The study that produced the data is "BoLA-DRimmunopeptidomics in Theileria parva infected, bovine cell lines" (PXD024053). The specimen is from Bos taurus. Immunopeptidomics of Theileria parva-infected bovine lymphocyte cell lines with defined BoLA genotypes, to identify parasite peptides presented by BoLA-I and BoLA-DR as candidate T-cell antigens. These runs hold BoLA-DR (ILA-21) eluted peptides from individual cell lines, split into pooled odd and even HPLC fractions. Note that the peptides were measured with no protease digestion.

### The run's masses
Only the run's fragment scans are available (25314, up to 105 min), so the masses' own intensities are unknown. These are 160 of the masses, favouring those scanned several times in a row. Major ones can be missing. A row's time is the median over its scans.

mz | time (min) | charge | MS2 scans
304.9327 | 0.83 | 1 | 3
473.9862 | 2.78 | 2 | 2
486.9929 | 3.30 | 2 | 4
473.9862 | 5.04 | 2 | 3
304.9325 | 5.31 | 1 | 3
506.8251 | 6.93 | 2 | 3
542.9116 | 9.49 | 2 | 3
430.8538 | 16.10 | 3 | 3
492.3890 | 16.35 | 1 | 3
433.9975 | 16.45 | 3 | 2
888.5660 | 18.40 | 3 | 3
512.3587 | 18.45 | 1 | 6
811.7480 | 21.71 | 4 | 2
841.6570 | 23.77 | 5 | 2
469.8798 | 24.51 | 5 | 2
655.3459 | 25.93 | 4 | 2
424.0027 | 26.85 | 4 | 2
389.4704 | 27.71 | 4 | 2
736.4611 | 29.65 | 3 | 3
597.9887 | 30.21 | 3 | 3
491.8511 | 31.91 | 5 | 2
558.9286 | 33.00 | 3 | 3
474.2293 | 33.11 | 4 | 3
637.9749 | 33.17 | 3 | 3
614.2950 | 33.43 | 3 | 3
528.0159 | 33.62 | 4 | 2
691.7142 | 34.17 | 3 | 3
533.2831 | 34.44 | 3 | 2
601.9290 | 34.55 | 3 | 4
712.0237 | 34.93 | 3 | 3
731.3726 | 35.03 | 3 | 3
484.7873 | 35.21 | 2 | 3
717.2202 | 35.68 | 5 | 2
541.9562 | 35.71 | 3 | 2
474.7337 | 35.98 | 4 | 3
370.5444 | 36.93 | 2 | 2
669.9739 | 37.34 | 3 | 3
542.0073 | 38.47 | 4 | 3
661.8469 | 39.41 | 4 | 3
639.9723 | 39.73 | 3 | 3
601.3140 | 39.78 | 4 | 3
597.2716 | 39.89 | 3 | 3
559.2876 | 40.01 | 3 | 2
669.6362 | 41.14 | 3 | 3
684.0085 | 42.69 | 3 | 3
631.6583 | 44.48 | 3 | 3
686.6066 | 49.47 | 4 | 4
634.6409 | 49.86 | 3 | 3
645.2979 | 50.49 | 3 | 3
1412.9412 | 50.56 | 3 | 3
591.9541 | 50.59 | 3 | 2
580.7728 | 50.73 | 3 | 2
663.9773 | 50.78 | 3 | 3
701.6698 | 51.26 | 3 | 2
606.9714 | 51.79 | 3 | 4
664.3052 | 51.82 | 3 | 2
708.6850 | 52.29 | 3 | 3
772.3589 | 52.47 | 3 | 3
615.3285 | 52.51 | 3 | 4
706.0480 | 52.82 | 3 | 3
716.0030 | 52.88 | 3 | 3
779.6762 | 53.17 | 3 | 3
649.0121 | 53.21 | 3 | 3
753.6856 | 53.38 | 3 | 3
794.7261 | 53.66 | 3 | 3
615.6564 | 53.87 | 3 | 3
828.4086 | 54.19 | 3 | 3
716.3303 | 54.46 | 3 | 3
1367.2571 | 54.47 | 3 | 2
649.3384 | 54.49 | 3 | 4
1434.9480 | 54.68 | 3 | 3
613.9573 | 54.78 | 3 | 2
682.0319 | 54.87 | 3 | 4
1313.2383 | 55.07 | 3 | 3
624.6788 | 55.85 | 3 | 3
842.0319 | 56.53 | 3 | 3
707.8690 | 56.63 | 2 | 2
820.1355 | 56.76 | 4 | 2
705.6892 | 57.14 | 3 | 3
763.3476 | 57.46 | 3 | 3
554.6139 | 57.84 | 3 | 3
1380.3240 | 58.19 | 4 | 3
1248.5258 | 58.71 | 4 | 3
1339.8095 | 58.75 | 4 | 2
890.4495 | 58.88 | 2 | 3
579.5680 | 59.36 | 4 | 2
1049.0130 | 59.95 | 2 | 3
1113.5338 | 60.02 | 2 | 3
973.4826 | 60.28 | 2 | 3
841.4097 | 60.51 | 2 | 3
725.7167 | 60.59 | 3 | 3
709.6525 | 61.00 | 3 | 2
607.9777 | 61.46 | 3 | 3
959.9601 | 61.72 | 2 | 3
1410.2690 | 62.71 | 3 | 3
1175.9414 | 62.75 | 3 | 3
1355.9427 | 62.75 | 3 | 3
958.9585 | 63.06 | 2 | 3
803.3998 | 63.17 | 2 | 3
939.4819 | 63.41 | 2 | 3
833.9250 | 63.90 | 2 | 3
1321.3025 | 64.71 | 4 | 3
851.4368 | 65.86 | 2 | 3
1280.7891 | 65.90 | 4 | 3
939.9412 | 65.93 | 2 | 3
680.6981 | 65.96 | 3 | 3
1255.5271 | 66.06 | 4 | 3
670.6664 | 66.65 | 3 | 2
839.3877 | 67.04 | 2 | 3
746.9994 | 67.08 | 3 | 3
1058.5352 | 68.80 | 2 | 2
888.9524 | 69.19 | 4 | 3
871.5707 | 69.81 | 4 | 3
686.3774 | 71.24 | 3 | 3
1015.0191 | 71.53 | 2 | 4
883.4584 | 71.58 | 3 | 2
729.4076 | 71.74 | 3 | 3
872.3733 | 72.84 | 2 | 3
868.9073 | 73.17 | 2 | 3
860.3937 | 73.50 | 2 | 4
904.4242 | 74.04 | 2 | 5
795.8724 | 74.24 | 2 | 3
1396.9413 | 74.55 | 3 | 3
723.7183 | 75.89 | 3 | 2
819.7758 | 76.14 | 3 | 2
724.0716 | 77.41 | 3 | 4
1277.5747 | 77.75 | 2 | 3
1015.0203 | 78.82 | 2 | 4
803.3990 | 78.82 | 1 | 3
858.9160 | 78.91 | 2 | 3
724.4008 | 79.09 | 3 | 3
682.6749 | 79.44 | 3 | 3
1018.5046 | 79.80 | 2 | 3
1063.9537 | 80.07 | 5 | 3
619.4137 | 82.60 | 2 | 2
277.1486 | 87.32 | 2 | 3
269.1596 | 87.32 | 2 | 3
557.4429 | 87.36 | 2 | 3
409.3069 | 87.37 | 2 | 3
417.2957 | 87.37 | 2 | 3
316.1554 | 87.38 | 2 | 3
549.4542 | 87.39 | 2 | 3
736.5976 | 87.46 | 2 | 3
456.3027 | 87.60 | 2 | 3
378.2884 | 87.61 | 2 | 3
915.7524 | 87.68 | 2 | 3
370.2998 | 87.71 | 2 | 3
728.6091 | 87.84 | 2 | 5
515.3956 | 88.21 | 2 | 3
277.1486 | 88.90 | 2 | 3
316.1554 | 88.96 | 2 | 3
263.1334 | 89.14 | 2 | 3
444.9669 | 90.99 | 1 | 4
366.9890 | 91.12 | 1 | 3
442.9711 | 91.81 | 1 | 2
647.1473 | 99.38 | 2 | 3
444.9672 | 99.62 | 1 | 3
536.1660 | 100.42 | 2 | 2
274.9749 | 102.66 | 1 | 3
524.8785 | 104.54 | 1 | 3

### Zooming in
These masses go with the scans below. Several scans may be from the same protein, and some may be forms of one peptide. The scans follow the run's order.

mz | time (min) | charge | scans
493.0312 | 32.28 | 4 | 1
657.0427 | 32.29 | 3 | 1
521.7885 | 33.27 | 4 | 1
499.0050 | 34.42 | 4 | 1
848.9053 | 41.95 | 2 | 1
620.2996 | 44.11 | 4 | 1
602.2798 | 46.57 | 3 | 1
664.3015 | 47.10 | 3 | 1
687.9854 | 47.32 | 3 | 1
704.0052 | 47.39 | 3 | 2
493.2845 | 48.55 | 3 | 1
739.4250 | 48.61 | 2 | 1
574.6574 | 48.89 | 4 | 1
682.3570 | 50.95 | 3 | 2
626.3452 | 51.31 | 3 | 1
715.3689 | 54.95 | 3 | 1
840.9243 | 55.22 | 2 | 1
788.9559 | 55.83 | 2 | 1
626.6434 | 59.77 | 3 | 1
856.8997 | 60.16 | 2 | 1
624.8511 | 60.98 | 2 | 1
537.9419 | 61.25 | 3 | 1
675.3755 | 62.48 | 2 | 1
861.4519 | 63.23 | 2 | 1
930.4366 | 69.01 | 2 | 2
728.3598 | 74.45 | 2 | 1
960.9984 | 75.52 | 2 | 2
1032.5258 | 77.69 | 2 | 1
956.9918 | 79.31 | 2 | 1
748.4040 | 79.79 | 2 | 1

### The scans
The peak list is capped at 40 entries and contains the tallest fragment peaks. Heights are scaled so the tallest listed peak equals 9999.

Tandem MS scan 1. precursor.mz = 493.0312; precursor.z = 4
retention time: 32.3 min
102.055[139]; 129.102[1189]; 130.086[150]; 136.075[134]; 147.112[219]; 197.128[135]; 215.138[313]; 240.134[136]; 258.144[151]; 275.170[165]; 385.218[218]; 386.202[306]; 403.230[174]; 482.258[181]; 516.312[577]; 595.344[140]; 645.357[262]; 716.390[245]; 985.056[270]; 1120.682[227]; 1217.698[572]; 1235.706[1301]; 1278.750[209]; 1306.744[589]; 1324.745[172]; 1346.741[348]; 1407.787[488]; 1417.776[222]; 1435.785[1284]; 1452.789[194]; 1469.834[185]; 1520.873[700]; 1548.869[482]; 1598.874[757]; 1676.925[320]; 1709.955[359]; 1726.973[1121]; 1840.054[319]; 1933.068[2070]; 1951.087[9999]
Labelled peaks: y(1) +K (147.112); y(2) +Q (275.170); y(3) +Q (403.230); y(4) +L (516.312); y(5) +E (645.357); y(6) +A (716.390); y(12) (1469.834); y(13) +E (1598.874); y(14) +K (1726.973); y(15) +L (1840.054); b(11) (1324.745); y(1)-H2O (129.102); y(1)-NH3 (130.086); y(2)-NH3 (258.144); y(3)-H2O (385.218); y(3)-NH3 (386.202); y(14)-NH3 (1709.955); b(4)-H2O (482.258); b(5)-H2O (595.344); b(9)-H2O (1120.682); b(10)-H2O (1235.706); b(11)-H2O (1306.744); b(12)-H2O (1435.785); b(13)-H2O (1548.869); b(14)-H2O (1676.925); a(1) (102.055); a(2) (215.138); parent(2+) (985.056)
Suggested sequence: ELKEIIRQKDAELQQK [almost certain, 99%]
Source protein: Golgin B1 (GOLGB1, A0AAA9SMB5)

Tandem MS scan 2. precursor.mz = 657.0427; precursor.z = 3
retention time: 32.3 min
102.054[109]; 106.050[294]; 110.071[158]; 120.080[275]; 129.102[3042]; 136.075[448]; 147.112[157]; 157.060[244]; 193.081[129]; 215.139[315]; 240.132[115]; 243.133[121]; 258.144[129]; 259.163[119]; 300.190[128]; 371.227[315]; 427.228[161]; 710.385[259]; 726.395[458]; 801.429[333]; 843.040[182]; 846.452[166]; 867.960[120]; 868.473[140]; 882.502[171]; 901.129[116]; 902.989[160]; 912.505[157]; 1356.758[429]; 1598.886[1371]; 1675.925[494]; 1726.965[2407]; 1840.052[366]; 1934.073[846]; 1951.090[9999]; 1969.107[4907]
The same neutral mass as scan 1, at another charge and at about the same time. Shared peaks include scan 1's y(1), y(13), y(14) and y(15).
Labelled peaks: y(1) +K (147.112); y(11) (1356.758); y(13) +EI (1598.886); y(14) +K (1726.965); y(15) +L (1840.052); b(2) +EL (243.133); b(3) +K (371.227); y(1)-H2O (129.102); y(2)-NH3 (258.144); b(15)-H2O(2+) (902.989); a(1) (102.054); a(2) (215.139); parent (1969.107)
Suggested sequence: ELKEIIRQKDAELQQK [highly likely, 90%]
Source protein: Golgin B1 (GOLGB1, A0AAA9SMB5)

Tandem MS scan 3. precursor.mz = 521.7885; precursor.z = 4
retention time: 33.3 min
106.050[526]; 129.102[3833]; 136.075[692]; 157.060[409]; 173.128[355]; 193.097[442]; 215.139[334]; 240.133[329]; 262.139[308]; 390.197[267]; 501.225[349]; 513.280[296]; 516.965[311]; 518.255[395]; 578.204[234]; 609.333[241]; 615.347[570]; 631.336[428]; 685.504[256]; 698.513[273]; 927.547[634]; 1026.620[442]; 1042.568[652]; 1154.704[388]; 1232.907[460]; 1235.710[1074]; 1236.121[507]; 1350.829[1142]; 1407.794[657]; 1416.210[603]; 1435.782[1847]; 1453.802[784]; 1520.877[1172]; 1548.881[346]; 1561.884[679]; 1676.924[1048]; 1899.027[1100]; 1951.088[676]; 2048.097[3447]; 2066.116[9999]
Relative to scan 1, this peptide measures about 115.03 Da heavier. Shifted by that mass: scan 1's y(1) to 262.139 (y(2) here), y(2) to 390.197 (y(3) here), y(3) to 518.255 (y(4) here), y(4) to 631.336 (y(5) here).
Labelled peaks: y(2) +KD (262.139); y(3) +Q (390.197); y(4) +Q (518.255); y(5) +L (631.336); b(12) (1453.802); b(16) (1951.088); y(4)-NH3 (501.225); b(10)-H2O (1235.710); b(12)-H2O (1435.782); b(13)-H2O (1548.881); b(14)-H2O (1676.924); a(2) (215.139); parent(2+) (1042.568)
Suggested sequence: ELKEIIRQKDAELQQKD [highly likely, 90%]
Source protein: Golgin B1 (GOLGB1, A0AAA9SMB5)

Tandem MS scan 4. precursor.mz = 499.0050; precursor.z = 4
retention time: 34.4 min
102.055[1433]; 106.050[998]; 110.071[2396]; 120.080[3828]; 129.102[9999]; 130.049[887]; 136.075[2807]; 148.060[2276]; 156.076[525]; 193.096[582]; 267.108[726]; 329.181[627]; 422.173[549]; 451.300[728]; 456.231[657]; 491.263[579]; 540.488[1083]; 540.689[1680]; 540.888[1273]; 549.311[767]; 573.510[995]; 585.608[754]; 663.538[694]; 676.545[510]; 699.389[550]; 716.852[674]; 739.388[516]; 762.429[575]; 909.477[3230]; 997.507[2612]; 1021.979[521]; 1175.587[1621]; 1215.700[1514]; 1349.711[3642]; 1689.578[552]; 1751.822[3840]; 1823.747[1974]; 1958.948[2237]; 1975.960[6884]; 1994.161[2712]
Labelled peaks: y(1) +E (148.060); y(7) (909.477); y(9) +HE (1175.587); y(13) (1751.822); y(1)-H2O (130.049); b(4)-NH3 (491.263); PNKKFF internal (762.429); Imm-E (102.055); Imm-H (110.071); Imm-F (120.080); Imm-Y (136.075)
Suggested sequence: KLHEYFHEPNKKFFE [highly likely, 90%]
Source protein: Sulfotransferase (HS3ST1, Q0VCB5)

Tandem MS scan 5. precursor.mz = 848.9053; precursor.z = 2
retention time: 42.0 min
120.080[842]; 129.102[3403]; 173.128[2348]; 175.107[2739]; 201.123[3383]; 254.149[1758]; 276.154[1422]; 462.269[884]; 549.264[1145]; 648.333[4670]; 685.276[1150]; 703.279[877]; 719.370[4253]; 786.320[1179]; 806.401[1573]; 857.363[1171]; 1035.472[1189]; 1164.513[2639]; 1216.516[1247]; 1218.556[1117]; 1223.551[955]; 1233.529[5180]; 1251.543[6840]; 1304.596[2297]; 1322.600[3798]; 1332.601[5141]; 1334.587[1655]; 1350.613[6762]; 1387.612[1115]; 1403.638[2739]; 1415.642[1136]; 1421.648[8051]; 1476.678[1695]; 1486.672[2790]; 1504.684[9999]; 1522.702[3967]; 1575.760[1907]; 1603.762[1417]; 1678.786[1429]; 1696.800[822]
Labelled peaks: y(2) +VG (175.107); y(3) +T (276.154); b(5) (549.264); b(6) +V (648.333); b(7) +A (719.370); b(8) +S (806.401); b(10) +ND (1035.472); b(11) +E (1164.513); b(12) +S (1251.543); b(13) +V (1350.613); b(14) +A (1421.648); b(15) +T (1522.702); b(12)-H2O (1233.529); b(13)-H2O (1332.601); b(14)-H2O (1403.638); b(15)-H2O (1504.684); b(16)-H2O (1603.762); a(12) (1223.551); parent (1696.800); TV-CO internal (173.128); TV internal (201.123); KSFV internal (462.269); Imm-F (120.080)
Suggested sequence: GEKSFVASNDESVATVG [almost certain, 99%]
Source protein: Plexin-B2 (PLXNB2, G3X755)

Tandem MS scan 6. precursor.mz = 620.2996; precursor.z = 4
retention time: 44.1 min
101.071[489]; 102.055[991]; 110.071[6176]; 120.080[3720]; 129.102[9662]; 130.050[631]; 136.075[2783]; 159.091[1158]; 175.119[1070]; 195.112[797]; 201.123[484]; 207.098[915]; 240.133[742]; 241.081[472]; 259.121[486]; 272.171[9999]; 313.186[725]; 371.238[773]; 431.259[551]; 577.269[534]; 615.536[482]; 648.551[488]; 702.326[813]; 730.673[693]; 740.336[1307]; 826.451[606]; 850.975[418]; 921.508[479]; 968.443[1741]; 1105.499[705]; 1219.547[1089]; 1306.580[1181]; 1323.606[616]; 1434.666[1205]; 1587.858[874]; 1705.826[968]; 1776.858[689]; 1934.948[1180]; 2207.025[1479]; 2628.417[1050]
Labelled peaks: y(1) +R (175.119); y(2) +P (272.171); y(5) +WED (702.326); b(5) (577.269); b(6) +Y (740.336); b(8) +ID (968.443); b(9) +H (1105.499); b(10) +N (1219.547); b(11) +S (1306.580); b(12) +K (1434.666); b(15) +ITQ (1776.858); b(18) +WED (2207.025); Imm-Q (101.071); Imm-E (102.055); Imm-H (110.071); Imm-F (120.080); Imm-Y (136.075); Imm-W (159.091)
Suggested sequence: DGRTFYIDHNSKITQWEDPR [almost certain, 99%]
Source protein: HECT-type E3 ubiquitin transferase (NEDD4L, A0A3Q1M231)

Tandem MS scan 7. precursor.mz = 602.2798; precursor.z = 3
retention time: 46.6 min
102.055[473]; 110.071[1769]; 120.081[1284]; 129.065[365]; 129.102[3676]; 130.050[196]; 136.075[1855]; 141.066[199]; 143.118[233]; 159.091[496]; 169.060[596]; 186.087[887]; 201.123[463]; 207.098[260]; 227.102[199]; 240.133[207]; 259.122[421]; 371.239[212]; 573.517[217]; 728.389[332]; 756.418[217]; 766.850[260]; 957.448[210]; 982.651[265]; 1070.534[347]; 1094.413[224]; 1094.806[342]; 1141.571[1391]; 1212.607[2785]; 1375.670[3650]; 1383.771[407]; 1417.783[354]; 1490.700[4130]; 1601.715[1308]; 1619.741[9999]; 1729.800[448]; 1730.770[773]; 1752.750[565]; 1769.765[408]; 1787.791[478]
Labelled peaks: y(7) (957.448); y(8) +I (1070.534); y(9) +A (1141.571); y(10) +A (1212.607); y(11) +Y (1375.670); y(12) +D (1490.700); y(13) +E (1619.741); b(2) +GQ (186.087); y(13)-H2O (1601.715); y(14)-H2O (1729.800); y(14)-NH3 (1730.770); b(2)-NH3 (169.060); Imm-E (102.055); Imm-F (120.081); Imm-Y (136.075)
Suggested sequence: GQEDYAAIRDNYFRS [highly likely, 95%]
Source protein: small monomeric GTPase (RALB, F6PWS3)

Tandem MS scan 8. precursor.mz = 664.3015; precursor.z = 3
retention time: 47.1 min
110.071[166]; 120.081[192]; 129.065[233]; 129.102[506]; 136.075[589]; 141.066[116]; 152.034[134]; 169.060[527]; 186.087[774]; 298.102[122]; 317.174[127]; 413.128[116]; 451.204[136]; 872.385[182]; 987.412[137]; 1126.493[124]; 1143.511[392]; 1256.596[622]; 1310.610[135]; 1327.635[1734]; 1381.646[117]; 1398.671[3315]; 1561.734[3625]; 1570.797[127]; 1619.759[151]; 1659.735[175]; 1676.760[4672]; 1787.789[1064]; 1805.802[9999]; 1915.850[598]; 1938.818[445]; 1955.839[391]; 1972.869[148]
Against scan 7, the neutral mass is about 186.07 Da heavier. Shared peaks include that scan's b(2). Shifted by that mass: scan 7's y(7) to 1143.511 (y(9) here), y(8) to 1256.596 (y(10) here), y(9) to 1327.635 (y(11) here), y(10) to 1398.671 (y(12) here), y(11) to 1561.734 (y(13) here).
Labelled peaks: y(7) (872.385); y(8) +D (987.412); y(9) +R (1143.511); y(10) +I (1256.596); y(11) +A (1327.635); y(12) +A (1398.671); y(13) +Y (1561.734); y(14) +D (1676.760); y(15) +E (1805.802); b(2) +GQ (186.087); y(9)-NH3 (1126.493); y(11)-NH3 (1310.610); y(12)-NH3 (1381.646); y(14)-NH3 (1659.735); y(15)-H2O (1787.789); y(16)-H2O (1915.850); b(2)-NH3 (169.060); b(3)-NH3 (298.102); b(4)-NH3 (413.128); Imm-F (120.081); Imm-Y (136.075)
Suggested sequence: GQEDYAAIRDNYFRSGE [almost certain, 99%]
Source protein: small monomeric GTPase (RALB, F6PWS3)

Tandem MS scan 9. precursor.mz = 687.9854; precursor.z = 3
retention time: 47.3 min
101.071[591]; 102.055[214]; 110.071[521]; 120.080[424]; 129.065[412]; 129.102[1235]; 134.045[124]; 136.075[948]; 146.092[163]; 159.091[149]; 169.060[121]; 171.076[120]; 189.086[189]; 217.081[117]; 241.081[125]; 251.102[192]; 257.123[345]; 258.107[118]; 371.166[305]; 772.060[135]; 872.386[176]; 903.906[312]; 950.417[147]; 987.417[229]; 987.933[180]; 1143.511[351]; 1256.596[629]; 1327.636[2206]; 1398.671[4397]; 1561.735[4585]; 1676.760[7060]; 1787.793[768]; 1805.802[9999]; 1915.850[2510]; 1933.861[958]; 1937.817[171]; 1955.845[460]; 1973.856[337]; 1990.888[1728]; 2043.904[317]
Compared with scan 8, this peptide measures about 71.05 Da heavier. Recurring here: that scan's y(8), y(9), y(10), y(11), y(12), y(13), y(14) and y(15).
Labelled peaks: y(7) (872.386); y(8) +D (987.417); y(9) +R (1143.511); y(10) +I (1256.596); y(11) +A (1327.636); y(12) +A (1398.671); y(13) +Y (1561.735); y(14) +D (1676.760); y(15) +E (1805.802); y(16) +Q (1933.861); y(17) +G (1990.888); b(2) +AG (129.065); b(3) +Q (257.123); y(6)-NH3(2+) (371.166); y(15)-H2O (1787.793); y(16)-H2O (1915.850); y(17)-NH3 (1973.856); a(2) (101.071); QE internal (258.107); Imm-E (102.055); Imm-F (120.080); Imm-Y (136.075)
Suggested sequence: AGQEDYAAIRDNYFRSGE [highly likely, 90%]
Source protein: small monomeric GTPase (RALB, F6PWS3)

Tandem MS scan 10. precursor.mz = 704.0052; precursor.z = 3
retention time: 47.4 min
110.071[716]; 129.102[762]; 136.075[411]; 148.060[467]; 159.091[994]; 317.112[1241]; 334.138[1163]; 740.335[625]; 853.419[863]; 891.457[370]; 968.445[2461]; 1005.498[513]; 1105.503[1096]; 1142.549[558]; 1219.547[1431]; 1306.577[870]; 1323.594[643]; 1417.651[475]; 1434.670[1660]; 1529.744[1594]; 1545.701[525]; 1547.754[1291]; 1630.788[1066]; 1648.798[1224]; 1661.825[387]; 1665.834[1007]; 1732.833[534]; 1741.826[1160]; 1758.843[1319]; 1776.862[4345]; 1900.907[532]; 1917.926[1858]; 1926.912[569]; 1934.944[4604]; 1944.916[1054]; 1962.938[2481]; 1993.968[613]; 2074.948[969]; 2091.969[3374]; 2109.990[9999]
Compared with scan 6, the neutral mass is about 368.18 Da lighter. Shared peaks include that scan's b(6), b(8), b(9), b(10), b(11), b(12) and b(15).
Labelled peaks: y(1) +E (148.060); y(2) +W (334.138); y(7) (891.457); y(8) +N (1005.498); y(9) +H (1142.549); b(6) (740.335); b(7) +I (853.419); b(8) +D (968.445); b(9) +H (1105.503); b(10) +N (1219.547); b(11) +S (1306.577); b(12) +K (1434.670); b(13) +I (1547.754); b(14) +T (1648.798); b(15) +Q (1776.862); b(16) +W (1962.938); b(12)-NH3 (1417.651); b(13)-H2O (1529.744); b(14)-H2O (1630.788); b(15)-H2O (1758.843); b(16)-H2O (1944.916); a(16) (1934.944); parent (2109.990); Imm-H (110.071); Imm-Y (136.075); Imm-W (159.091)
Suggested sequence: DGRTFYIDHNSKITQWE [almost certain, 99%]
Source protein: HECT-type E3 ubiquitin transferase (NEDD4L, A0A3Q1M231)

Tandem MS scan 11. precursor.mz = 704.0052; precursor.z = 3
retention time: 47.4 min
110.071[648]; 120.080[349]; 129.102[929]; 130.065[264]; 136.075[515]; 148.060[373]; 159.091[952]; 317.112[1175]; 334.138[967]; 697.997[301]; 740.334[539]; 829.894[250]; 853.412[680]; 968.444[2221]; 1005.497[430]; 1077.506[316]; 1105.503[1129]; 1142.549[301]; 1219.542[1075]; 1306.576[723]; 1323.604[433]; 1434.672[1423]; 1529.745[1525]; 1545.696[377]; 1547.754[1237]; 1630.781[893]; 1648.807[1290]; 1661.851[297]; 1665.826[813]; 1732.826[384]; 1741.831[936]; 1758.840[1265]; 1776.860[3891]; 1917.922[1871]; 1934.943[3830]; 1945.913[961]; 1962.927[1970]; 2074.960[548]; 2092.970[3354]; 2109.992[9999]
Same precursor as scan 10 and at about the same time. The peaks in common include that scan's b(13), b(14), b(15), b(16), y(1), y(2), y(8) and y(9).
Labelled peaks: y(1) +E (148.060); y(2) +W (334.138); y(8) (1005.497); y(9) +H (1142.549); b(6) (740.334); b(7) +I (853.412); b(8) +D (968.444); b(9) +H (1105.503); b(10) +N (1219.542); b(11) +S (1306.576); b(12) +K (1434.672); b(13) +I (1547.754); b(14) +T (1648.807); b(15) +Q (1776.860); b(16) +W (1962.927); b(13)-H2O (1529.745); b(14)-H2O (1630.781); b(15)-H2O (1758.840); b(16)-NH3 (1945.913); a(9) (1077.506); a(16) (1934.943); parent-H2O(3+) (697.997); parent (2109.992); Imm-H (110.071); Imm-F (120.080); Imm-Y (136.075); Imm-W (159.091)
Suggested sequence: DGRTFYIDHNSKITQWE [almost certain, 99%]
Source protein: HECT-type E3 ubiquitin transferase (NEDD4L, A0A3Q1M231)

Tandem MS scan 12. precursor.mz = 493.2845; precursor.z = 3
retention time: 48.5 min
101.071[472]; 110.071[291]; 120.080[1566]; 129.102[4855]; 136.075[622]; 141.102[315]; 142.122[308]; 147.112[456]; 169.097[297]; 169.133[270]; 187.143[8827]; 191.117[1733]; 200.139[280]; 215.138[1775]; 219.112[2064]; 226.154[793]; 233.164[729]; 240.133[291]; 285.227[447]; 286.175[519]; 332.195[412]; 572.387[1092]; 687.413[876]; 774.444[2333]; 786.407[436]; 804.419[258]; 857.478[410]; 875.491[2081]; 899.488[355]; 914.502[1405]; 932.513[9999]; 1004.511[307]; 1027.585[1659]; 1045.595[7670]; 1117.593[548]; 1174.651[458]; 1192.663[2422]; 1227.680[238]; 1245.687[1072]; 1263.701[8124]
Labelled peaks: y(1) +K (147.112); y(5) (572.387); y(6) +D (687.413); y(7) +S (774.444); y(8) +T (875.491); y(9) +G (932.513); y(10) +L (1045.595); y(11) +F (1192.663); y(12) +A (1263.701); b(2) +TI (215.138); b(3) +A (286.175); y(1)-H2O (129.102); y(8)-H2O (857.478); y(9)-H2O (914.502); y(10)-H2O (1027.585); y(11)-H2O (1174.651); y(12)-H2O (1245.687); a(2) (187.143); AF-CO internal (191.117); AF internal (219.112); IAF internal (332.195); Imm-F (120.080)
Suggested sequence: TIAFLGTSDGRVLK [almost certain, 99%]
Source protein: Plexin-B2 (PLXNB2, G3X755)

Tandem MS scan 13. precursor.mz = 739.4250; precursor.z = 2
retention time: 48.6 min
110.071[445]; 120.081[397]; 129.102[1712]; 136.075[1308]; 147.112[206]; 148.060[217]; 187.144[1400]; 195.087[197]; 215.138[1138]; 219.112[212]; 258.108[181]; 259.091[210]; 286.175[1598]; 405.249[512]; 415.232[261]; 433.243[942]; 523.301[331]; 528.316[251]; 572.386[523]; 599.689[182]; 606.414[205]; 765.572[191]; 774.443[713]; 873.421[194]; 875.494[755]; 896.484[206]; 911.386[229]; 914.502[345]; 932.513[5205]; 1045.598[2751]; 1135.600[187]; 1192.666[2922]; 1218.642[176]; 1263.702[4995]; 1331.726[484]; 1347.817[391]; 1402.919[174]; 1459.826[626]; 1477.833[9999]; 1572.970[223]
The same neutral mass as scan 12, in a different charge state and at about the same time. Shared peaks include that scan's y(1), y(5), y(7), y(8), y(9), y(10), y(11) and y(12).
Labelled peaks: y(1) +K (147.112); y(5) (572.386); y(7) +SD (774.443); y(8) +T (875.494); y(9) +G (932.513); y(10) +L (1045.598); y(10)(2+) (523.301); y(11) +F (1192.666); y(12) +A (1263.702); b(2) +TI (215.138); b(3) +A (286.175); b(4) +F (433.243); b(12) (1218.642); b(13) +L (1331.726); y(1)-H2O (129.102); y(9)-H2O (914.502); b(4)-H2O (415.232); b(5)-H2O (528.316); a(2) (187.144); a(4) (405.249); parent (1477.833); AF internal (219.112); Imm-F (120.081)
Suggested sequence: TIAFLGTSDGRVLK [almost certain, 99%]
Source protein: Plexin-B2 (PLXNB2, G3X755)

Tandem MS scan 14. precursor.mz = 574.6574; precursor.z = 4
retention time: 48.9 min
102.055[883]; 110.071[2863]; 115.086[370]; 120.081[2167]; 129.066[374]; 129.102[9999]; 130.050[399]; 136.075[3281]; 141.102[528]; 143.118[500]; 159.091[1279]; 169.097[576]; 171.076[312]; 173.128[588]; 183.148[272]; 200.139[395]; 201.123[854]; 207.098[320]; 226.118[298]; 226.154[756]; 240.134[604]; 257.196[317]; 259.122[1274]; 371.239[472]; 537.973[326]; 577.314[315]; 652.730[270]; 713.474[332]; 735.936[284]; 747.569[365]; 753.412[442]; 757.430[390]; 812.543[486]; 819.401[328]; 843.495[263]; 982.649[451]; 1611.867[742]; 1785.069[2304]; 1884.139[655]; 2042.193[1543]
Labelled peaks: none made
Suggested sequence: unknown

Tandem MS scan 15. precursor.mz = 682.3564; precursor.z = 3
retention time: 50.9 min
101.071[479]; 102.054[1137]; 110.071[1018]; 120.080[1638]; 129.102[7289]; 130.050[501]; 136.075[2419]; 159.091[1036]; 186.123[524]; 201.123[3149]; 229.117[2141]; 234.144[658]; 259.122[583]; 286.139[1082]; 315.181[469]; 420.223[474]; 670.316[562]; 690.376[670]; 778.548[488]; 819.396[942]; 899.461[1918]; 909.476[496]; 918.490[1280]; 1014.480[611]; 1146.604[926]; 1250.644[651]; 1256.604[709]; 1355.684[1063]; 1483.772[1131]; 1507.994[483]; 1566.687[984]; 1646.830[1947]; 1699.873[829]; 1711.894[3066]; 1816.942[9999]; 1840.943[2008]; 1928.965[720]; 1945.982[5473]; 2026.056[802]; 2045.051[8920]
Labelled peaks: y(2) +KS (234.144); y(3) +W (420.223); y(5) +SY (670.316); y(7) +TK (899.461); y(8) +D (1014.480); y(10) +EL (1256.604); y(11) +V (1355.684); y(12) +K (1483.772); y(13) +Y (1646.830); y(15) +GL (1816.942); y(16) +E (1945.982); b(2) +VE (229.117); b(3) +G (286.139); b(6) +LYK (690.376); b(8) +VE (918.490); b(10) +LD (1146.604); y(16)-NH3 (1928.965); a(2) (201.123); parent (2045.051); WK internal (315.181); Imm-E (102.054); Imm-Y (136.075); Imm-W (159.091)
Suggested sequence: VEGLYKVELDTKSYWKS [almost certain, 99%]
Source protein: Transthyretin (TTR, O46375)

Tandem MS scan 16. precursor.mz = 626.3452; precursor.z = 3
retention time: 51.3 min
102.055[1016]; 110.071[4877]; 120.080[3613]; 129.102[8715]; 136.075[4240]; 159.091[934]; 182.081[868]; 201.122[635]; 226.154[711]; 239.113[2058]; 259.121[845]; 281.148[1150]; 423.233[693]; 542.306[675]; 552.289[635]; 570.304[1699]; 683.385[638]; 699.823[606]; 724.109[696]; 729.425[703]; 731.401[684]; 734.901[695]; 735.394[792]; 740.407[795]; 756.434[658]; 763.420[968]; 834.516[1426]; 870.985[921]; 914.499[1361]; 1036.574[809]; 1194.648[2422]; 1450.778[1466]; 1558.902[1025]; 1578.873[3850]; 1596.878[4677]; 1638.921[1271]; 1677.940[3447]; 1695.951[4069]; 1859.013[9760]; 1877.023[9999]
Labelled peaks: y(1) +Y (182.081); y(2) +V (281.148); y(7) (834.516); y(9) +SD (1036.574); y(11) +GT (1194.648); y(14)(2+) +AFL (763.420); y(15) +I (1638.921); b(2) +HT (239.113); b(4) +IA (423.233); b(5) +F (570.304); b(6) +L (683.385); b(7) +G (740.407); b(14)(2+) (734.901); b(15) +K (1596.878); b(16) +V (1695.951); b(5)-H2O (552.289); b(14)-H2O (1450.778); b(15)-H2O (1578.873); b(16)-H2O (1677.940); a(5) (542.306); parent (1877.023); Imm-H (110.071); Imm-F (120.080); Imm-Y (136.075)
Suggested sequence: HTIAFLGTSDGRVLKVY [almost certain, 99%]
Source protein: Plexin-B2 (PLXNB2, G3X755)

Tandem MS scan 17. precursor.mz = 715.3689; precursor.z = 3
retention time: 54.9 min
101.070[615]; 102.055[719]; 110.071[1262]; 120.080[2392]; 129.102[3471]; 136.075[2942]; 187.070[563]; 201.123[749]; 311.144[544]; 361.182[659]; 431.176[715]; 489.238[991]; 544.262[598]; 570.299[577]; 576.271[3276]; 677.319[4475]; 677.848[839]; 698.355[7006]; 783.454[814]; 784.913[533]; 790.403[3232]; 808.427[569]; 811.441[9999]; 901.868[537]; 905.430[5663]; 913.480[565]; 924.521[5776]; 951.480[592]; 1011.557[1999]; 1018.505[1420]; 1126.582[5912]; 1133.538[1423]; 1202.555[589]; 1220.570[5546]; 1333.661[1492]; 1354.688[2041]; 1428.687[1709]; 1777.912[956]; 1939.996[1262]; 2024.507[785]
Labelled peaks: y(3) +REG (361.182); y(4) +Q (489.238); y(5) +S (576.271); y(6) +T (677.319); y(7) +L (790.403); y(8) +D (905.430); y(9) +L (1018.505); y(10) +D (1133.538); y(11) +S (1220.570); y(12) +L (1333.661); b(6) (570.299); b(7) +Q (698.355); b(8) +I (811.441); b(9) +L (924.521); b(10) +S (1011.557); b(11) +D (1126.582); b(13) +LD (1354.688); b(13)(2+) (677.848); b(15)(2+) +LT (784.913); b(18) +SQR (1939.996); y(2)-H2O (187.070); y(11)-H2O (1202.555); LS internal (201.123); SDLD internal (431.176); Imm-Q (101.070); Imm-E (102.055)
Suggested sequence: RPGSTAQILSDLDLTSQREG [almost certain, 99%]
Source protein: Plexin-B2 (PLXNB2, G3X755)

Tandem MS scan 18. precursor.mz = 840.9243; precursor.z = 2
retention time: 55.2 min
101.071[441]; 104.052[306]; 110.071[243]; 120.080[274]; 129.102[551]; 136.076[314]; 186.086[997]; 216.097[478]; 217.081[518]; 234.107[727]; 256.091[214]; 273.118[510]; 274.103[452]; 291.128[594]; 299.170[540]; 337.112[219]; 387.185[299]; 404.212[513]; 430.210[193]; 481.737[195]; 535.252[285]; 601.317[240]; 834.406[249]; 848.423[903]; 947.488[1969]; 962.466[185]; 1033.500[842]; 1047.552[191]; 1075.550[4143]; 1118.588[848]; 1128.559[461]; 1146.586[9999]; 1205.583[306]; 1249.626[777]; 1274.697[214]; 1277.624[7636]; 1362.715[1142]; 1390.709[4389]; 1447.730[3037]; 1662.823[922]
Labelled peaks: y(2) +QS (234.107); y(3) +G (291.128); y(4) +L (404.212); y(5) +M (535.252); y(11) (1205.583); b(7) (848.423); b(8) +V (947.488); b(9) +Q (1075.550); b(10) +A (1146.586); b(11) +M (1277.624); b(12) +L (1390.709); b(13) +G (1447.730); y(2)-H2O (216.097); y(2)-NH3 (217.081); y(3)-H2O (273.118); y(3)-NH3 (274.103); y(4)-NH3 (387.185); a(9) (1047.552); a(10) (1118.588); a(11) (1249.626); a(12) (1362.715); GQ internal (186.086); VQA internal (299.170); VQAM internal (430.210); Imm-Q (101.071); Imm-M (104.052); Imm-Y (136.076)
Suggested sequence: LAQYRSEVQAMLGQS [almost certain, 99%]
Source protein: Apolipoprotein E (APOE, Q03247)

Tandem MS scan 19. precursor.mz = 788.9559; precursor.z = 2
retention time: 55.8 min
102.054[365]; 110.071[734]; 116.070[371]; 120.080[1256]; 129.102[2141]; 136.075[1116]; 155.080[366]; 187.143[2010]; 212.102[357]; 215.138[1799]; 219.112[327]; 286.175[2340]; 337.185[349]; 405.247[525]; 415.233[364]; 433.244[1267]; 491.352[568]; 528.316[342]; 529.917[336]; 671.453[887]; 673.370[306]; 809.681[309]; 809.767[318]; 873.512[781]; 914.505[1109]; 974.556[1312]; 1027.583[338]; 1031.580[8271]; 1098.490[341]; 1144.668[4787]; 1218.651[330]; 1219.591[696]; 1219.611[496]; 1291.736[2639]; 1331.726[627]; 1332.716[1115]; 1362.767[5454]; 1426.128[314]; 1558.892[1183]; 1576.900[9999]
Compared with scan 13, this peptide measures about 99.06 Da heavier. The peaks in common include scan 13's b(2), b(3), b(4), b(12) and b(13). Shifted by that mass: scan 13's y(5) to 671.453 (y(6) here), y(7) to 873.512 (y(8) here), y(8) to 974.556 (y(9) here), y(9) to 1031.580 (y(10) here), y(10) to 1144.668 (y(11) here).
Labelled peaks: y(6) (671.453); y(8) +SD (873.512); y(9) +T (974.556); y(10) +G (1031.580); y(11) +L (1144.668); y(12) +F (1291.736); y(13) +A (1362.767); b(2) +TI (215.138); b(3) +A (286.175); b(4) +F (433.244); b(12) (1218.651); b(13) +L (1331.726); y(13)-NH3(2+) (673.370); b(4)-H2O (415.233); b(5)-H2O (528.316); a(2) (187.143); a(4) (405.247); parent (1576.900); AF internal (219.112); Imm-F (120.080)
Suggested sequence: TIAFLGTSDGRVLKV [almost certain, 99%]
Source protein: Plexin-B2 (PLXNB2, G3X755)

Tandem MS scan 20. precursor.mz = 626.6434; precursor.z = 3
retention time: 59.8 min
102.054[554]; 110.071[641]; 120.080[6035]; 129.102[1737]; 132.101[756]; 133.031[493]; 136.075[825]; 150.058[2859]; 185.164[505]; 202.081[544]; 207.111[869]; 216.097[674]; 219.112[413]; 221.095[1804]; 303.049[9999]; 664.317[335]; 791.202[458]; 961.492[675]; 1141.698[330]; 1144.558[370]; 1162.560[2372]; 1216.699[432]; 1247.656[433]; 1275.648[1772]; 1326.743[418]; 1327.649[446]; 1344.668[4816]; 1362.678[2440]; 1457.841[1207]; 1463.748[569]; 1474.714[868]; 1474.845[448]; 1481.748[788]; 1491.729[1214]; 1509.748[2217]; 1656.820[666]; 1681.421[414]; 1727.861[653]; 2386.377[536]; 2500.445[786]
Labelled peaks: none made
Suggested sequence: not identified

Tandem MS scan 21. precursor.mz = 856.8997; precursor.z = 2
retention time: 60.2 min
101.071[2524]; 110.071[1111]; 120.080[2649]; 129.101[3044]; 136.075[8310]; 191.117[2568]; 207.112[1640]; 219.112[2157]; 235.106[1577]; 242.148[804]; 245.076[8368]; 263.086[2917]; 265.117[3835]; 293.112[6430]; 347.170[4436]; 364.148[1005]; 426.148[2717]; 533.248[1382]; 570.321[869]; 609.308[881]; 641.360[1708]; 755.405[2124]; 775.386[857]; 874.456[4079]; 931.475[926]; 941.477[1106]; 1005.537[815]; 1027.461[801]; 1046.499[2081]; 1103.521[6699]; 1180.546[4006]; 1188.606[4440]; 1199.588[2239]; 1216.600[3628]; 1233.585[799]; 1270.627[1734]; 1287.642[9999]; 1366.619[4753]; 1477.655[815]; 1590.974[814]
Labelled peaks: y(2) +ED (263.086); y(3) +Y (426.148); y(11) (1180.546); y(12) +W (1366.619); b(2) +AF (219.112); b(3) +Q (347.170); b(4) +W (533.248); b(6) +NK (775.386); b(7) +V (874.456); b(8) +G (931.475); b(9) +D (1046.499); b(10) +G (1103.521); b(11) +L (1216.600); b(12) +A (1287.642); y(2)-H2O (245.076); y(13)-NH3 (1477.655); b(11)-NH3 (1199.588); a(2) (191.117); a(11) (1188.606); AY-CO internal (207.112); AY internal (235.106); GLA internal (242.148); YE-CO internal (265.117); YE internal (293.112); AYE internal (364.148); Imm-Q (101.071); Imm-F (120.080); Imm-Y (136.075)
Suggested sequence: AFQWNKVGDGLAYED [almost certain, 99%]
Source protein: Nicastrin (NCSTN, F1MT12)

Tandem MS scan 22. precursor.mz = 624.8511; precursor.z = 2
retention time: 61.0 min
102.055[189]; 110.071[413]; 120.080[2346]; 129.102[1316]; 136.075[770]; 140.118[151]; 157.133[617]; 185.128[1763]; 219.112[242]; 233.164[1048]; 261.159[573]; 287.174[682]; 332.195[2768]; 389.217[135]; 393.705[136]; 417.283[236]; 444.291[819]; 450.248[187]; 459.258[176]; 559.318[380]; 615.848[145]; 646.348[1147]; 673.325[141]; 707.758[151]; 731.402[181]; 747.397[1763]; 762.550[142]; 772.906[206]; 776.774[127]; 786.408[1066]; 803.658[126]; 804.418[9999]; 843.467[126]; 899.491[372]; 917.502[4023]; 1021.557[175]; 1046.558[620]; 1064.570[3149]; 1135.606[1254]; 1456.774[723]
Labelled peaks: y(4) (444.291); y(5) +D (559.318); y(6) +S (646.348); y(7) +T (747.397); y(8) +G (804.418); y(9) +L (917.502); y(9)(2+) (459.258); y(10) +F (1064.570); y(11) +A (1135.606); b(2) +IA (185.128); b(3) +F (332.195); y(8)-H2O (786.408); y(8)-H2O(2+) (393.705); y(9)-H2O (899.491); y(9)-H2O(2+) (450.248); y(10)-H2O (1046.558); a(2) (157.133); parent-H2O(2+) (615.848); AF internal (219.112); FL-CO internal (233.164); FL internal (261.159); AFLG internal (389.217); Imm-F (120.080)
Suggested sequence: IAFLGTSDGRVL [almost certain, 99%]
Source protein: Plexin-B2 (PLXNB2, G3X755)

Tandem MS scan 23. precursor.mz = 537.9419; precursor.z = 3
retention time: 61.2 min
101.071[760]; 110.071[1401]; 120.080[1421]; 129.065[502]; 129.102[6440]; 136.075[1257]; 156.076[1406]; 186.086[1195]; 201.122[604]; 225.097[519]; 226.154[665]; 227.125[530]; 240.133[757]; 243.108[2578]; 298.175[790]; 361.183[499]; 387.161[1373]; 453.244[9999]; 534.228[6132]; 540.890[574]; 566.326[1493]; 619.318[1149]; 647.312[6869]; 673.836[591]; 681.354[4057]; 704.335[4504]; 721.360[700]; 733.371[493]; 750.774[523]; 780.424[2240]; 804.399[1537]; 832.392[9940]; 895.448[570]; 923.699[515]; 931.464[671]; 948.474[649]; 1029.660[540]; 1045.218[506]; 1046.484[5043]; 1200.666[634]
Labelled peaks: y(1) +H (156.076); y(2) +S (243.108); y(4) +PL (453.244); y(4)(2+) (227.125); y(5) +I (566.326); y(6) +D (681.354); y(7) +V (780.424); b(3) +RDD (387.161); b(4) +F (534.228); b(5) +L (647.312); b(6) +G (704.335); b(7) +Q (832.392); b(8) +V (931.464); b(9) +D (1046.484); y(2)-H2O (225.097); y(9)-NH3 (948.474); a(5) (619.318); a(7) (804.399); GQ internal (186.086); LS internal (201.122); PLS internal (298.175); Imm-Q (101.071); Imm-H (110.071); Imm-F (120.080)
Suggested sequence: RDDFLGQVDIPLSH [almost certain, 99%]
Source protein: HECT-type E3 ubiquitin transferase (NEDD4L, A0A3Q1M231)

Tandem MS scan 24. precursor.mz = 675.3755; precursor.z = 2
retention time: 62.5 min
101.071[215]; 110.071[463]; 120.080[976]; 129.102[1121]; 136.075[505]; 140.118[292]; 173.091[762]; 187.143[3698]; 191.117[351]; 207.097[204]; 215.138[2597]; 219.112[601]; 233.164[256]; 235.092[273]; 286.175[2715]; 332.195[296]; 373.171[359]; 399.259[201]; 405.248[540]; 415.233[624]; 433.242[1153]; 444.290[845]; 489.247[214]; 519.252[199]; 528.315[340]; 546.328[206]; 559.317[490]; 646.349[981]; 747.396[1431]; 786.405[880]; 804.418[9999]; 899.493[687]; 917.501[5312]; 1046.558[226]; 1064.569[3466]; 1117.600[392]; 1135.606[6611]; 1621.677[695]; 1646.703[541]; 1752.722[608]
Compared with scan 22, the neutral mass is about 101.05 Da heavier. The peaks in common include that scan's y(4), y(5), y(6), y(7), y(8), y(9), y(10) and y(11). Shifted by that mass: that scan's b(2) to 286.175 (b(3) here), b(3) to 433.242 (b(4) here).
Labelled peaks: y(4) (444.290); y(5) +D (559.317); y(6) +S (646.349); y(7) +T (747.396); y(8) +G (804.418); y(9) +L (917.501); y(10) +F (1064.569); y(11) +A (1135.606); b(2) +TI (215.138); b(3) +A (286.175); b(4) +F (433.242); b(5) +L (546.328); y(8)-H2O (786.405); y(9)-H2O (899.493); y(10)-H2O (1046.558); y(11)-H2O (1117.600); b(4)-H2O (415.233); b(5)-H2O (528.315); a(2) (187.143); a(4) (405.248); AF-CO internal (191.117); AF internal (219.112); IAF internal (332.195); Imm-F (120.080)
Suggested sequence: TIAFLGTSDGRVL [almost certain, 99%]
Source protein: Plexin-B2 (PLXNB2, G3X755)

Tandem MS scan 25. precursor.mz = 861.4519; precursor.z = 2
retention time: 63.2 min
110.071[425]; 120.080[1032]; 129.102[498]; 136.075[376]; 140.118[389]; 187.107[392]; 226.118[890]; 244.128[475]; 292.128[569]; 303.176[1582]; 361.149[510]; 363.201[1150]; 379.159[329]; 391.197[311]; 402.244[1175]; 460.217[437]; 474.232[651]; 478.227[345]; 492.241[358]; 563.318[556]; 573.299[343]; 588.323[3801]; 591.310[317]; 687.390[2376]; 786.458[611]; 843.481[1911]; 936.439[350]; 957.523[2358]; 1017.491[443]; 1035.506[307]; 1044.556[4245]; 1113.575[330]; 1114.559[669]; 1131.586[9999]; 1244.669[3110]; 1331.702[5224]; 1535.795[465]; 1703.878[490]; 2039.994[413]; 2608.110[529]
Labelled peaks: y(2) +RQ (303.176); y(3) +V (402.244); y(4) +W (588.323); y(5) +V (687.390); y(6) +V (786.458); y(7) +G (843.481); y(8) +N (957.523); y(9) +S (1044.556); y(10) +S (1131.586); y(11) +L (1244.669); y(12) +S (1331.702); y(14) +GF (1535.795); b(2) +VS (187.107); b(3) +G (244.128); b(4) +F (391.197); b(5) +S (478.227); b(6) +L (591.310); b(10) (936.439); b(11) +V (1035.506); y(10)-H2O (1113.575); y(10)-NH3 (1114.559); b(3)-H2O (226.118); b(5)-H2O (460.217); b(6)-H2O (573.299); b(11)-H2O (1017.491); a(4) (363.201); a(6) (563.318); SGF internal (292.128); SGFS internal (379.159); Imm-F (120.080)
Suggested sequence: VSGFSLSSNGVVWVRQ [almost certain, 99%]
Source protein: Ig heavy chain variable region (A0A6B9SCE5)

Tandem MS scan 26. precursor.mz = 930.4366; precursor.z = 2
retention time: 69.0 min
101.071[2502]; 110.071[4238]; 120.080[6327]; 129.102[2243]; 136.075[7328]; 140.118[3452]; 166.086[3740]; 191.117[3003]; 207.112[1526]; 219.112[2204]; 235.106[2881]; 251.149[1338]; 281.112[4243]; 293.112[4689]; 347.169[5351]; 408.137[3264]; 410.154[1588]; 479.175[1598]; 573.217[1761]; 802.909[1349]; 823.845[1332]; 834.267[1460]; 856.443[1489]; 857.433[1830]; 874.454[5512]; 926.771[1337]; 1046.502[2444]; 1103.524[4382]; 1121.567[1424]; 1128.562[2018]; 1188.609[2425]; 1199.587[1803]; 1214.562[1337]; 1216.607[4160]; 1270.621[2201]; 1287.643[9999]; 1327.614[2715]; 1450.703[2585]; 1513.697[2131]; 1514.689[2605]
Compared with scan 21, this peptide measures about 147.07 Da heavier. Shared peaks include that scan's b(2), b(3), b(7), b(9), b(10), b(11) and b(12). Moved by the same mass: scan 21's y(2) to 410.154 (y(3) here), y(3) to 573.217 (y(4) here), y(11) to 1327.614 (y(12) here), y(12) to 1513.697 (y(13) here).
Labelled peaks: y(1) +F (166.086); y(2) +D (281.112); y(3) +E (410.154); y(4) +Y (573.217); y(12) (1327.614); y(13) +W (1513.697); b(2) +AF (219.112); b(3) +Q (347.169); b(7) (874.454); b(9) +GD (1046.502); b(10) +G (1103.524); b(11) +L (1216.607); b(12) +A (1287.643); b(13) +Y (1450.703); b(7)-H2O (856.443); b(7)-NH3 (857.433); b(11)-NH3 (1199.587); b(12)-NH3 (1270.621); a(2) (191.117); a(11) (1188.609); AY-CO internal (207.112); AY internal (235.106); YE internal (293.112); YED internal (408.137); AYED internal (479.175); Imm-Q (101.071); Imm-F (120.080); Imm-Y (136.075); y(13) M+1 (1514.689)
Suggested sequence: AFQWNKVGDGLAYEDF [almost certain, 99%]
Source protein: Nicastrin (NCSTN, F1MT12)

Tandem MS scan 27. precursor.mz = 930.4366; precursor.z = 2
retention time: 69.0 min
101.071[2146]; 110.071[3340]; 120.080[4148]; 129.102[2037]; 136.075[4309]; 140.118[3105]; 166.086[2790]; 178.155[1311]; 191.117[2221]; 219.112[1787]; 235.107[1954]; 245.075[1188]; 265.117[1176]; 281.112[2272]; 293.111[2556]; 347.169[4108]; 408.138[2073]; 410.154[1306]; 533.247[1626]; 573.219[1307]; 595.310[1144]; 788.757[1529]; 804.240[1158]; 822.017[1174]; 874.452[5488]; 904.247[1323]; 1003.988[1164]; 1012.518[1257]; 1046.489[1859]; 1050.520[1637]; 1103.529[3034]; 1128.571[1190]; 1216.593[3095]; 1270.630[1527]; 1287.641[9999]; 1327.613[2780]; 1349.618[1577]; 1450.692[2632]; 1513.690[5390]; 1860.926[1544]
Same precursor as scan 26 and at about the same time. Shared peaks include that scan's b(12), b(13), y(1), y(2), y(3), y(4), y(12) and y(13).
Labelled peaks: y(1) +F (166.086); y(2) +D (281.112); y(3) +E (410.154); y(4) +Y (573.219); y(12) (1327.613); y(13) +W (1513.690); b(2) +AF (219.112); b(3) +Q (347.169); b(4) +W (533.247); b(7) +NKV (874.452); b(9) +GD (1046.489); b(10) +G (1103.529); b(11) +L (1216.593); b(12) +A (1287.641); b(13) +Y (1450.692); b(12)-NH3 (1270.630); a(2) (191.117); AY internal (235.107); ED internal (245.075); YE-CO internal (265.117); YE internal (293.111); YED internal (408.138); Imm-Q (101.071); Imm-F (120.080); Imm-Y (136.075)
Suggested sequence: AFQWNKVGDGLAYEDF [almost certain, 99%]
Source protein: Nicastrin (NCSTN, F1MT12)

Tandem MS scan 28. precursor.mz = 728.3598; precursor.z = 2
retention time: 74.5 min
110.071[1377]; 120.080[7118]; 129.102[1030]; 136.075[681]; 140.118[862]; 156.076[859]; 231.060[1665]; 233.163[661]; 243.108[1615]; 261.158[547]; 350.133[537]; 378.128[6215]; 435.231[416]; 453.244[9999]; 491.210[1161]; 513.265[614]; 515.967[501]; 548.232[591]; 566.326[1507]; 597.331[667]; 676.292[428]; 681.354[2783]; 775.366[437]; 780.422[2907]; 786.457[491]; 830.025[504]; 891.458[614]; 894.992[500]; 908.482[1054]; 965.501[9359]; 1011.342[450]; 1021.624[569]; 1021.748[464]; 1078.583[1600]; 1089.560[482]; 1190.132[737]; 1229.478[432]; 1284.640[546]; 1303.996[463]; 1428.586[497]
Relative to scan 23, this peptide measures about 156.10 Da lighter. Recurring here: scan 23's y(1), y(2), y(4), y(5), y(6) and y(7). Shifted by that mass: scan 23's b(3) to 231.060 (b(2) here), b(4) to 378.128 (b(3) here), b(5) to 491.210 (b(4) here), b(6) to 548.232 (b(5) here), b(7) to 676.292 (b(6) here).
Labelled peaks: y(1) +H (156.076); y(2) +S (243.108); y(4) +PL (453.244); y(5) +I (566.326); y(6) +D (681.354); y(7) +V (780.422); y(8) +Q (908.482); y(9) +G (965.501); y(10) +L (1078.583); b(2) +DD (231.060); b(3) +F (378.128); b(4) +L (491.210); b(5) +G (548.232); b(6) +Q (676.292); b(7) +V (775.366); y(4)-H2O (435.231); y(8)-NH3 (891.458); a(3) (350.133); FL-CO internal (233.163); FL internal (261.158); Imm-H (110.071); Imm-F (120.080)
Suggested sequence: DDFLGQVDIPLSH [almost certain, 99%]
Source protein: HECT-type E3 ubiquitin transferase (NEDD4L, A0A3Q1M231)

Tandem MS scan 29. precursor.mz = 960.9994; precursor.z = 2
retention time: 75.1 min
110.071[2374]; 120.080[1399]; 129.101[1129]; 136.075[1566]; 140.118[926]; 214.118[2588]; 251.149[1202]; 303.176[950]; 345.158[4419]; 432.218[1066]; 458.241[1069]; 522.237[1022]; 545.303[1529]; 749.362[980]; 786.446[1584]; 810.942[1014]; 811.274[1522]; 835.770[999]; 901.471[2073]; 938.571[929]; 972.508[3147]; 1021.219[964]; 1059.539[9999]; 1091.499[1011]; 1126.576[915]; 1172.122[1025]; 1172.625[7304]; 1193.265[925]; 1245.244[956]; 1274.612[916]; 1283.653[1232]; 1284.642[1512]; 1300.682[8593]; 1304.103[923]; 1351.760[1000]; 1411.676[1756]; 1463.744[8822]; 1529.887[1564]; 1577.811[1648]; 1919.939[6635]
Labelled peaks: y(2) +QR (303.176); y(3) +E (432.218); y(4) +L (545.303); y(6) +LQ (786.446); y(7) +D (901.471); y(8) +A (972.508); y(9) +S (1059.539); y(10) +L (1172.625); y(11) +Q (1300.682); y(12) +Y (1463.744); b(2) +VN (214.118); b(3) +M (345.158); b(4) +L (458.241); b(6) +YQ (749.362); y(11)-NH3 (1283.653); NMLY internal (522.237); Imm-Y (136.075)
Suggested sequence: VNMLYQLSADLQLEQR [almost certain, 99%]
Source protein: Plexin-B2 (PLXNB2, G3X755)

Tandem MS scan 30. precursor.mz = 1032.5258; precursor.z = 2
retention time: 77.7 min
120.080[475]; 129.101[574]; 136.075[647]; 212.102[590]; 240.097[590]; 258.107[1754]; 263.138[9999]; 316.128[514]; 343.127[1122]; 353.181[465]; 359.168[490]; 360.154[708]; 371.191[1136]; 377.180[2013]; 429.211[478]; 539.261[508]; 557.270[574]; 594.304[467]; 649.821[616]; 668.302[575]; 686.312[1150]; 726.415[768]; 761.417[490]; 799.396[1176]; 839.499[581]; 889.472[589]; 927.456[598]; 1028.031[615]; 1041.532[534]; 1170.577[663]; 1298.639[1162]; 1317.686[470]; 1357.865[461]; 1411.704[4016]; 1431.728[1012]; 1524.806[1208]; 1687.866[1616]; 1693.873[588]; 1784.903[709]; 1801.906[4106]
Labelled peaks: y(2) +PF (263.138); y(3) +N (377.180); b(2) +EQ (258.107); b(3) +I (371.191); b(4) +W (557.270); b(5) +E (686.312); b(6) +I (799.396); b(7) +Q (927.456); b(9) +KD (1170.577); b(10) +Q (1298.639); b(10)(2+) (649.821); b(11) +L (1411.704); b(12) +L (1524.806); b(13) +Y (1687.866); b(14) +N (1801.906); y(3)-H2O (359.168); y(3)-NH3 (360.154); b(2)-H2O (240.097); b(3)-H2O (353.181); b(4)-H2O (539.261); b(5)-H2O (668.302); NP internal (212.102); WE internal (316.128); IWE internal (429.211); Imm-F (120.080); Imm-Y (136.075)
Suggested sequence: EQIWEIQKDQLLYNPF [almost certain, 99%]
Source protein: Polypeptide N-acetylgalactosaminyltransferase (GALNT3, A0AAA9S5W3)

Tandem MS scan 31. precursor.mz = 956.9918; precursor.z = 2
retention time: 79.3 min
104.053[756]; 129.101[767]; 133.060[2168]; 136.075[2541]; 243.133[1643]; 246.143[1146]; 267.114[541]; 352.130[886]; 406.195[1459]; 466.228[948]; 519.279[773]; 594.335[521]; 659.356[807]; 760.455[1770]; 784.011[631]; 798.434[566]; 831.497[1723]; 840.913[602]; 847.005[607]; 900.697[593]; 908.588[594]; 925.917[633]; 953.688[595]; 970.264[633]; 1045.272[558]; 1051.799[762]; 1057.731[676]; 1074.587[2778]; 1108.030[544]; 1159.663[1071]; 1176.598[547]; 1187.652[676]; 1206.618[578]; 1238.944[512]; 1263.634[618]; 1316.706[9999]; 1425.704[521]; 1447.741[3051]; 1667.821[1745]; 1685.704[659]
Labelled peaks: y(1) +N (133.060); y(2) +I (246.143); y(4) +YG (466.228); b(2) +LE (243.133); b(3) +Y (406.195); b(4) +L (519.279); b(6) +KI (760.455); b(7) +A (831.497); b(9) +QD (1074.587); b(10) +L (1187.652); b(10)(2+) (594.335); b(11) +E (1316.706); b(12) +M (1447.741); b(14) +YG (1667.821); a(10) (1159.663); MYG internal (352.130); Imm-M (104.053); Imm-Y (136.075)
Suggested sequence: LEYLKIAQDLEMYGIN [almost certain, 99%]
Source protein: Ezrin (EZR, P31976)

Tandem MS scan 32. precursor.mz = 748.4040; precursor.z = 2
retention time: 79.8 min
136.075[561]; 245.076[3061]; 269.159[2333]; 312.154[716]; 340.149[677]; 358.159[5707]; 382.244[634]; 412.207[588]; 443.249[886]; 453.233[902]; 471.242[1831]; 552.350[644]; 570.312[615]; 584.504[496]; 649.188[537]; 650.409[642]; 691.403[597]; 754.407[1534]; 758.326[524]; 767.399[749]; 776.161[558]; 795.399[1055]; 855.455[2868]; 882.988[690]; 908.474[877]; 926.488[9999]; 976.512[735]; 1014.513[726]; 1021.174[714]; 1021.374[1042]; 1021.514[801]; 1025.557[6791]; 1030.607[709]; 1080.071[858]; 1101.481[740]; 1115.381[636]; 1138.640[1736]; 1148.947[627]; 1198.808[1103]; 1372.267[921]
Labelled peaks: y(2) +HL (269.159); y(3) +L (382.244); y(5) +GL (552.350); y(7) +SD (754.407); y(8) +T (855.455); y(9) +A (926.488); y(10) +V (1025.557); y(11) +L (1138.640); b(2) +ED (245.076); b(3) +L (358.159); b(4) +L (471.242); b(5) +V (570.312); y(9)-H2O (908.474); b(3)-H2O (340.149); b(4)-H2O (453.233); a(4) (443.249)
Suggested sequence: EDLLVATSDGLLHL [almost certain, 99%]
Source protein: Protein RIC1 homolog (RIC1, A0A3Q1M7F1)

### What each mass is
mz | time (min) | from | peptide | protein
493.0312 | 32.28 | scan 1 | ELKEIIRQKDAELQQK | GOLGB1
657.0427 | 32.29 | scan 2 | ELKEIIRQKDAELQQK | GOLGB1
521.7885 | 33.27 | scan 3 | ELKEIIRQKDAELQQKD | GOLGB1
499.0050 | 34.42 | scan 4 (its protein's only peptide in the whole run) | KLHEYFHEPNKKFFE | HS3ST1 (rests on one peptide)
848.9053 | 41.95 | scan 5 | GEKSFVASNDESVATVG | PLXNB2
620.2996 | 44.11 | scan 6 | DGRTFYIDHNSKITQWEDPR | NEDD4L
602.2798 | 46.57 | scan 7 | GQEDYAAIRDNYFRS | RALB
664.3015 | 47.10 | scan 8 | GQEDYAAIRDNYFRSGE | RALB
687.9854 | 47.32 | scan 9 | AGQEDYAAIRDNYFRSGE | RALB
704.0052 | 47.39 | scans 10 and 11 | DGRTFYIDHNSKITQWE | NEDD4L
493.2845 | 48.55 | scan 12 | TIAFLGTSDGRVLK | PLXNB2
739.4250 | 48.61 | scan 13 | TIAFLGTSDGRVLK | PLXNB2
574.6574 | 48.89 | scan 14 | unassigned | -
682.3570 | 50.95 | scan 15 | VEGLYKVELDTKSYWKS | TTR
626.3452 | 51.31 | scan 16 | HTIAFLGTSDGRVLKVY | PLXNB2
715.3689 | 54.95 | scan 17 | RPGSTAQILSDLDLTSQREG | PLXNB2
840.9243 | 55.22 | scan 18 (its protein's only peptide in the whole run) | LAQYRSEVQAMLGQS | APOE (rests on one peptide)
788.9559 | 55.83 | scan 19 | TIAFLGTSDGRVLKV | PLXNB2
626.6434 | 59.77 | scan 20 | unassigned | -
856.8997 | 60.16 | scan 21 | AFQWNKVGDGLAYED | NCSTN
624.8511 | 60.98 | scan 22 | IAFLGTSDGRVL | PLXNB2
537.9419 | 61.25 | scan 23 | RDDFLGQVDIPLSH | NEDD4L
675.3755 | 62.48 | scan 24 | TIAFLGTSDGRVL | PLXNB2
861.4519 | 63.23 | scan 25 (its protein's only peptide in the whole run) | VSGFSLSSNGVVWVRQ | Ig heavy chain variable region (A0A6B9SCE5) (rests on one peptide)
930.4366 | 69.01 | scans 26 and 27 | AFQWNKVGDGLAYEDF | NCSTN
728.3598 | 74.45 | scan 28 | DDFLGQVDIPLSH | NEDD4L
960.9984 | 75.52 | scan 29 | VNMLYQLSADLQLEQR | PLXNB2
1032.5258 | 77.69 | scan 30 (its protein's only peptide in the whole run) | EQIWEIQKDQLLYNPF | GALNT3 (rests on one peptide)
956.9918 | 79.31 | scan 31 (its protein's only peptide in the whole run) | LEYLKIAQDLEMYGIN | EZR (rests on one peptide)
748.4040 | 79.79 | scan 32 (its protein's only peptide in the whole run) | EDLLVATSDGLLHL | RIC1 (rests on one peptide)

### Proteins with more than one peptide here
- Scans 1, 2 and 3: 2 peptides of Golgin B1 (GOLGB1, A0AAA9SMB5). These scans cover residues 62-78 of its 3273 residues.
- Scans 5, 12, 13, 16, 17, 19, 22, 24 and 29: 8 peptides of Plexin-B2 (PLXNB2, G3X755). These scans cover residues 146-161, 234-250, 500-516 and 1618-1637 of its 1938 residues.
- Scans 6, 10, 11, 23 and 28: 4 peptides of HECT-type E3 ubiquitin transferase (NEDD4L, A0A3Q1M231). These scans cover residues 182-195 and 622-641 of its 1036 residues.
- Scans 7, 8 and 9: 3 peptides of small monomeric GTPase (RALB, F6PWS3). These scans cover residues 284-301 of its 420 residues.
- Scans 21, 26 and 27: 2 peptides of Nicastrin (NCSTN, F1MT12). These scans cover residues 217-232 of its 773 residues.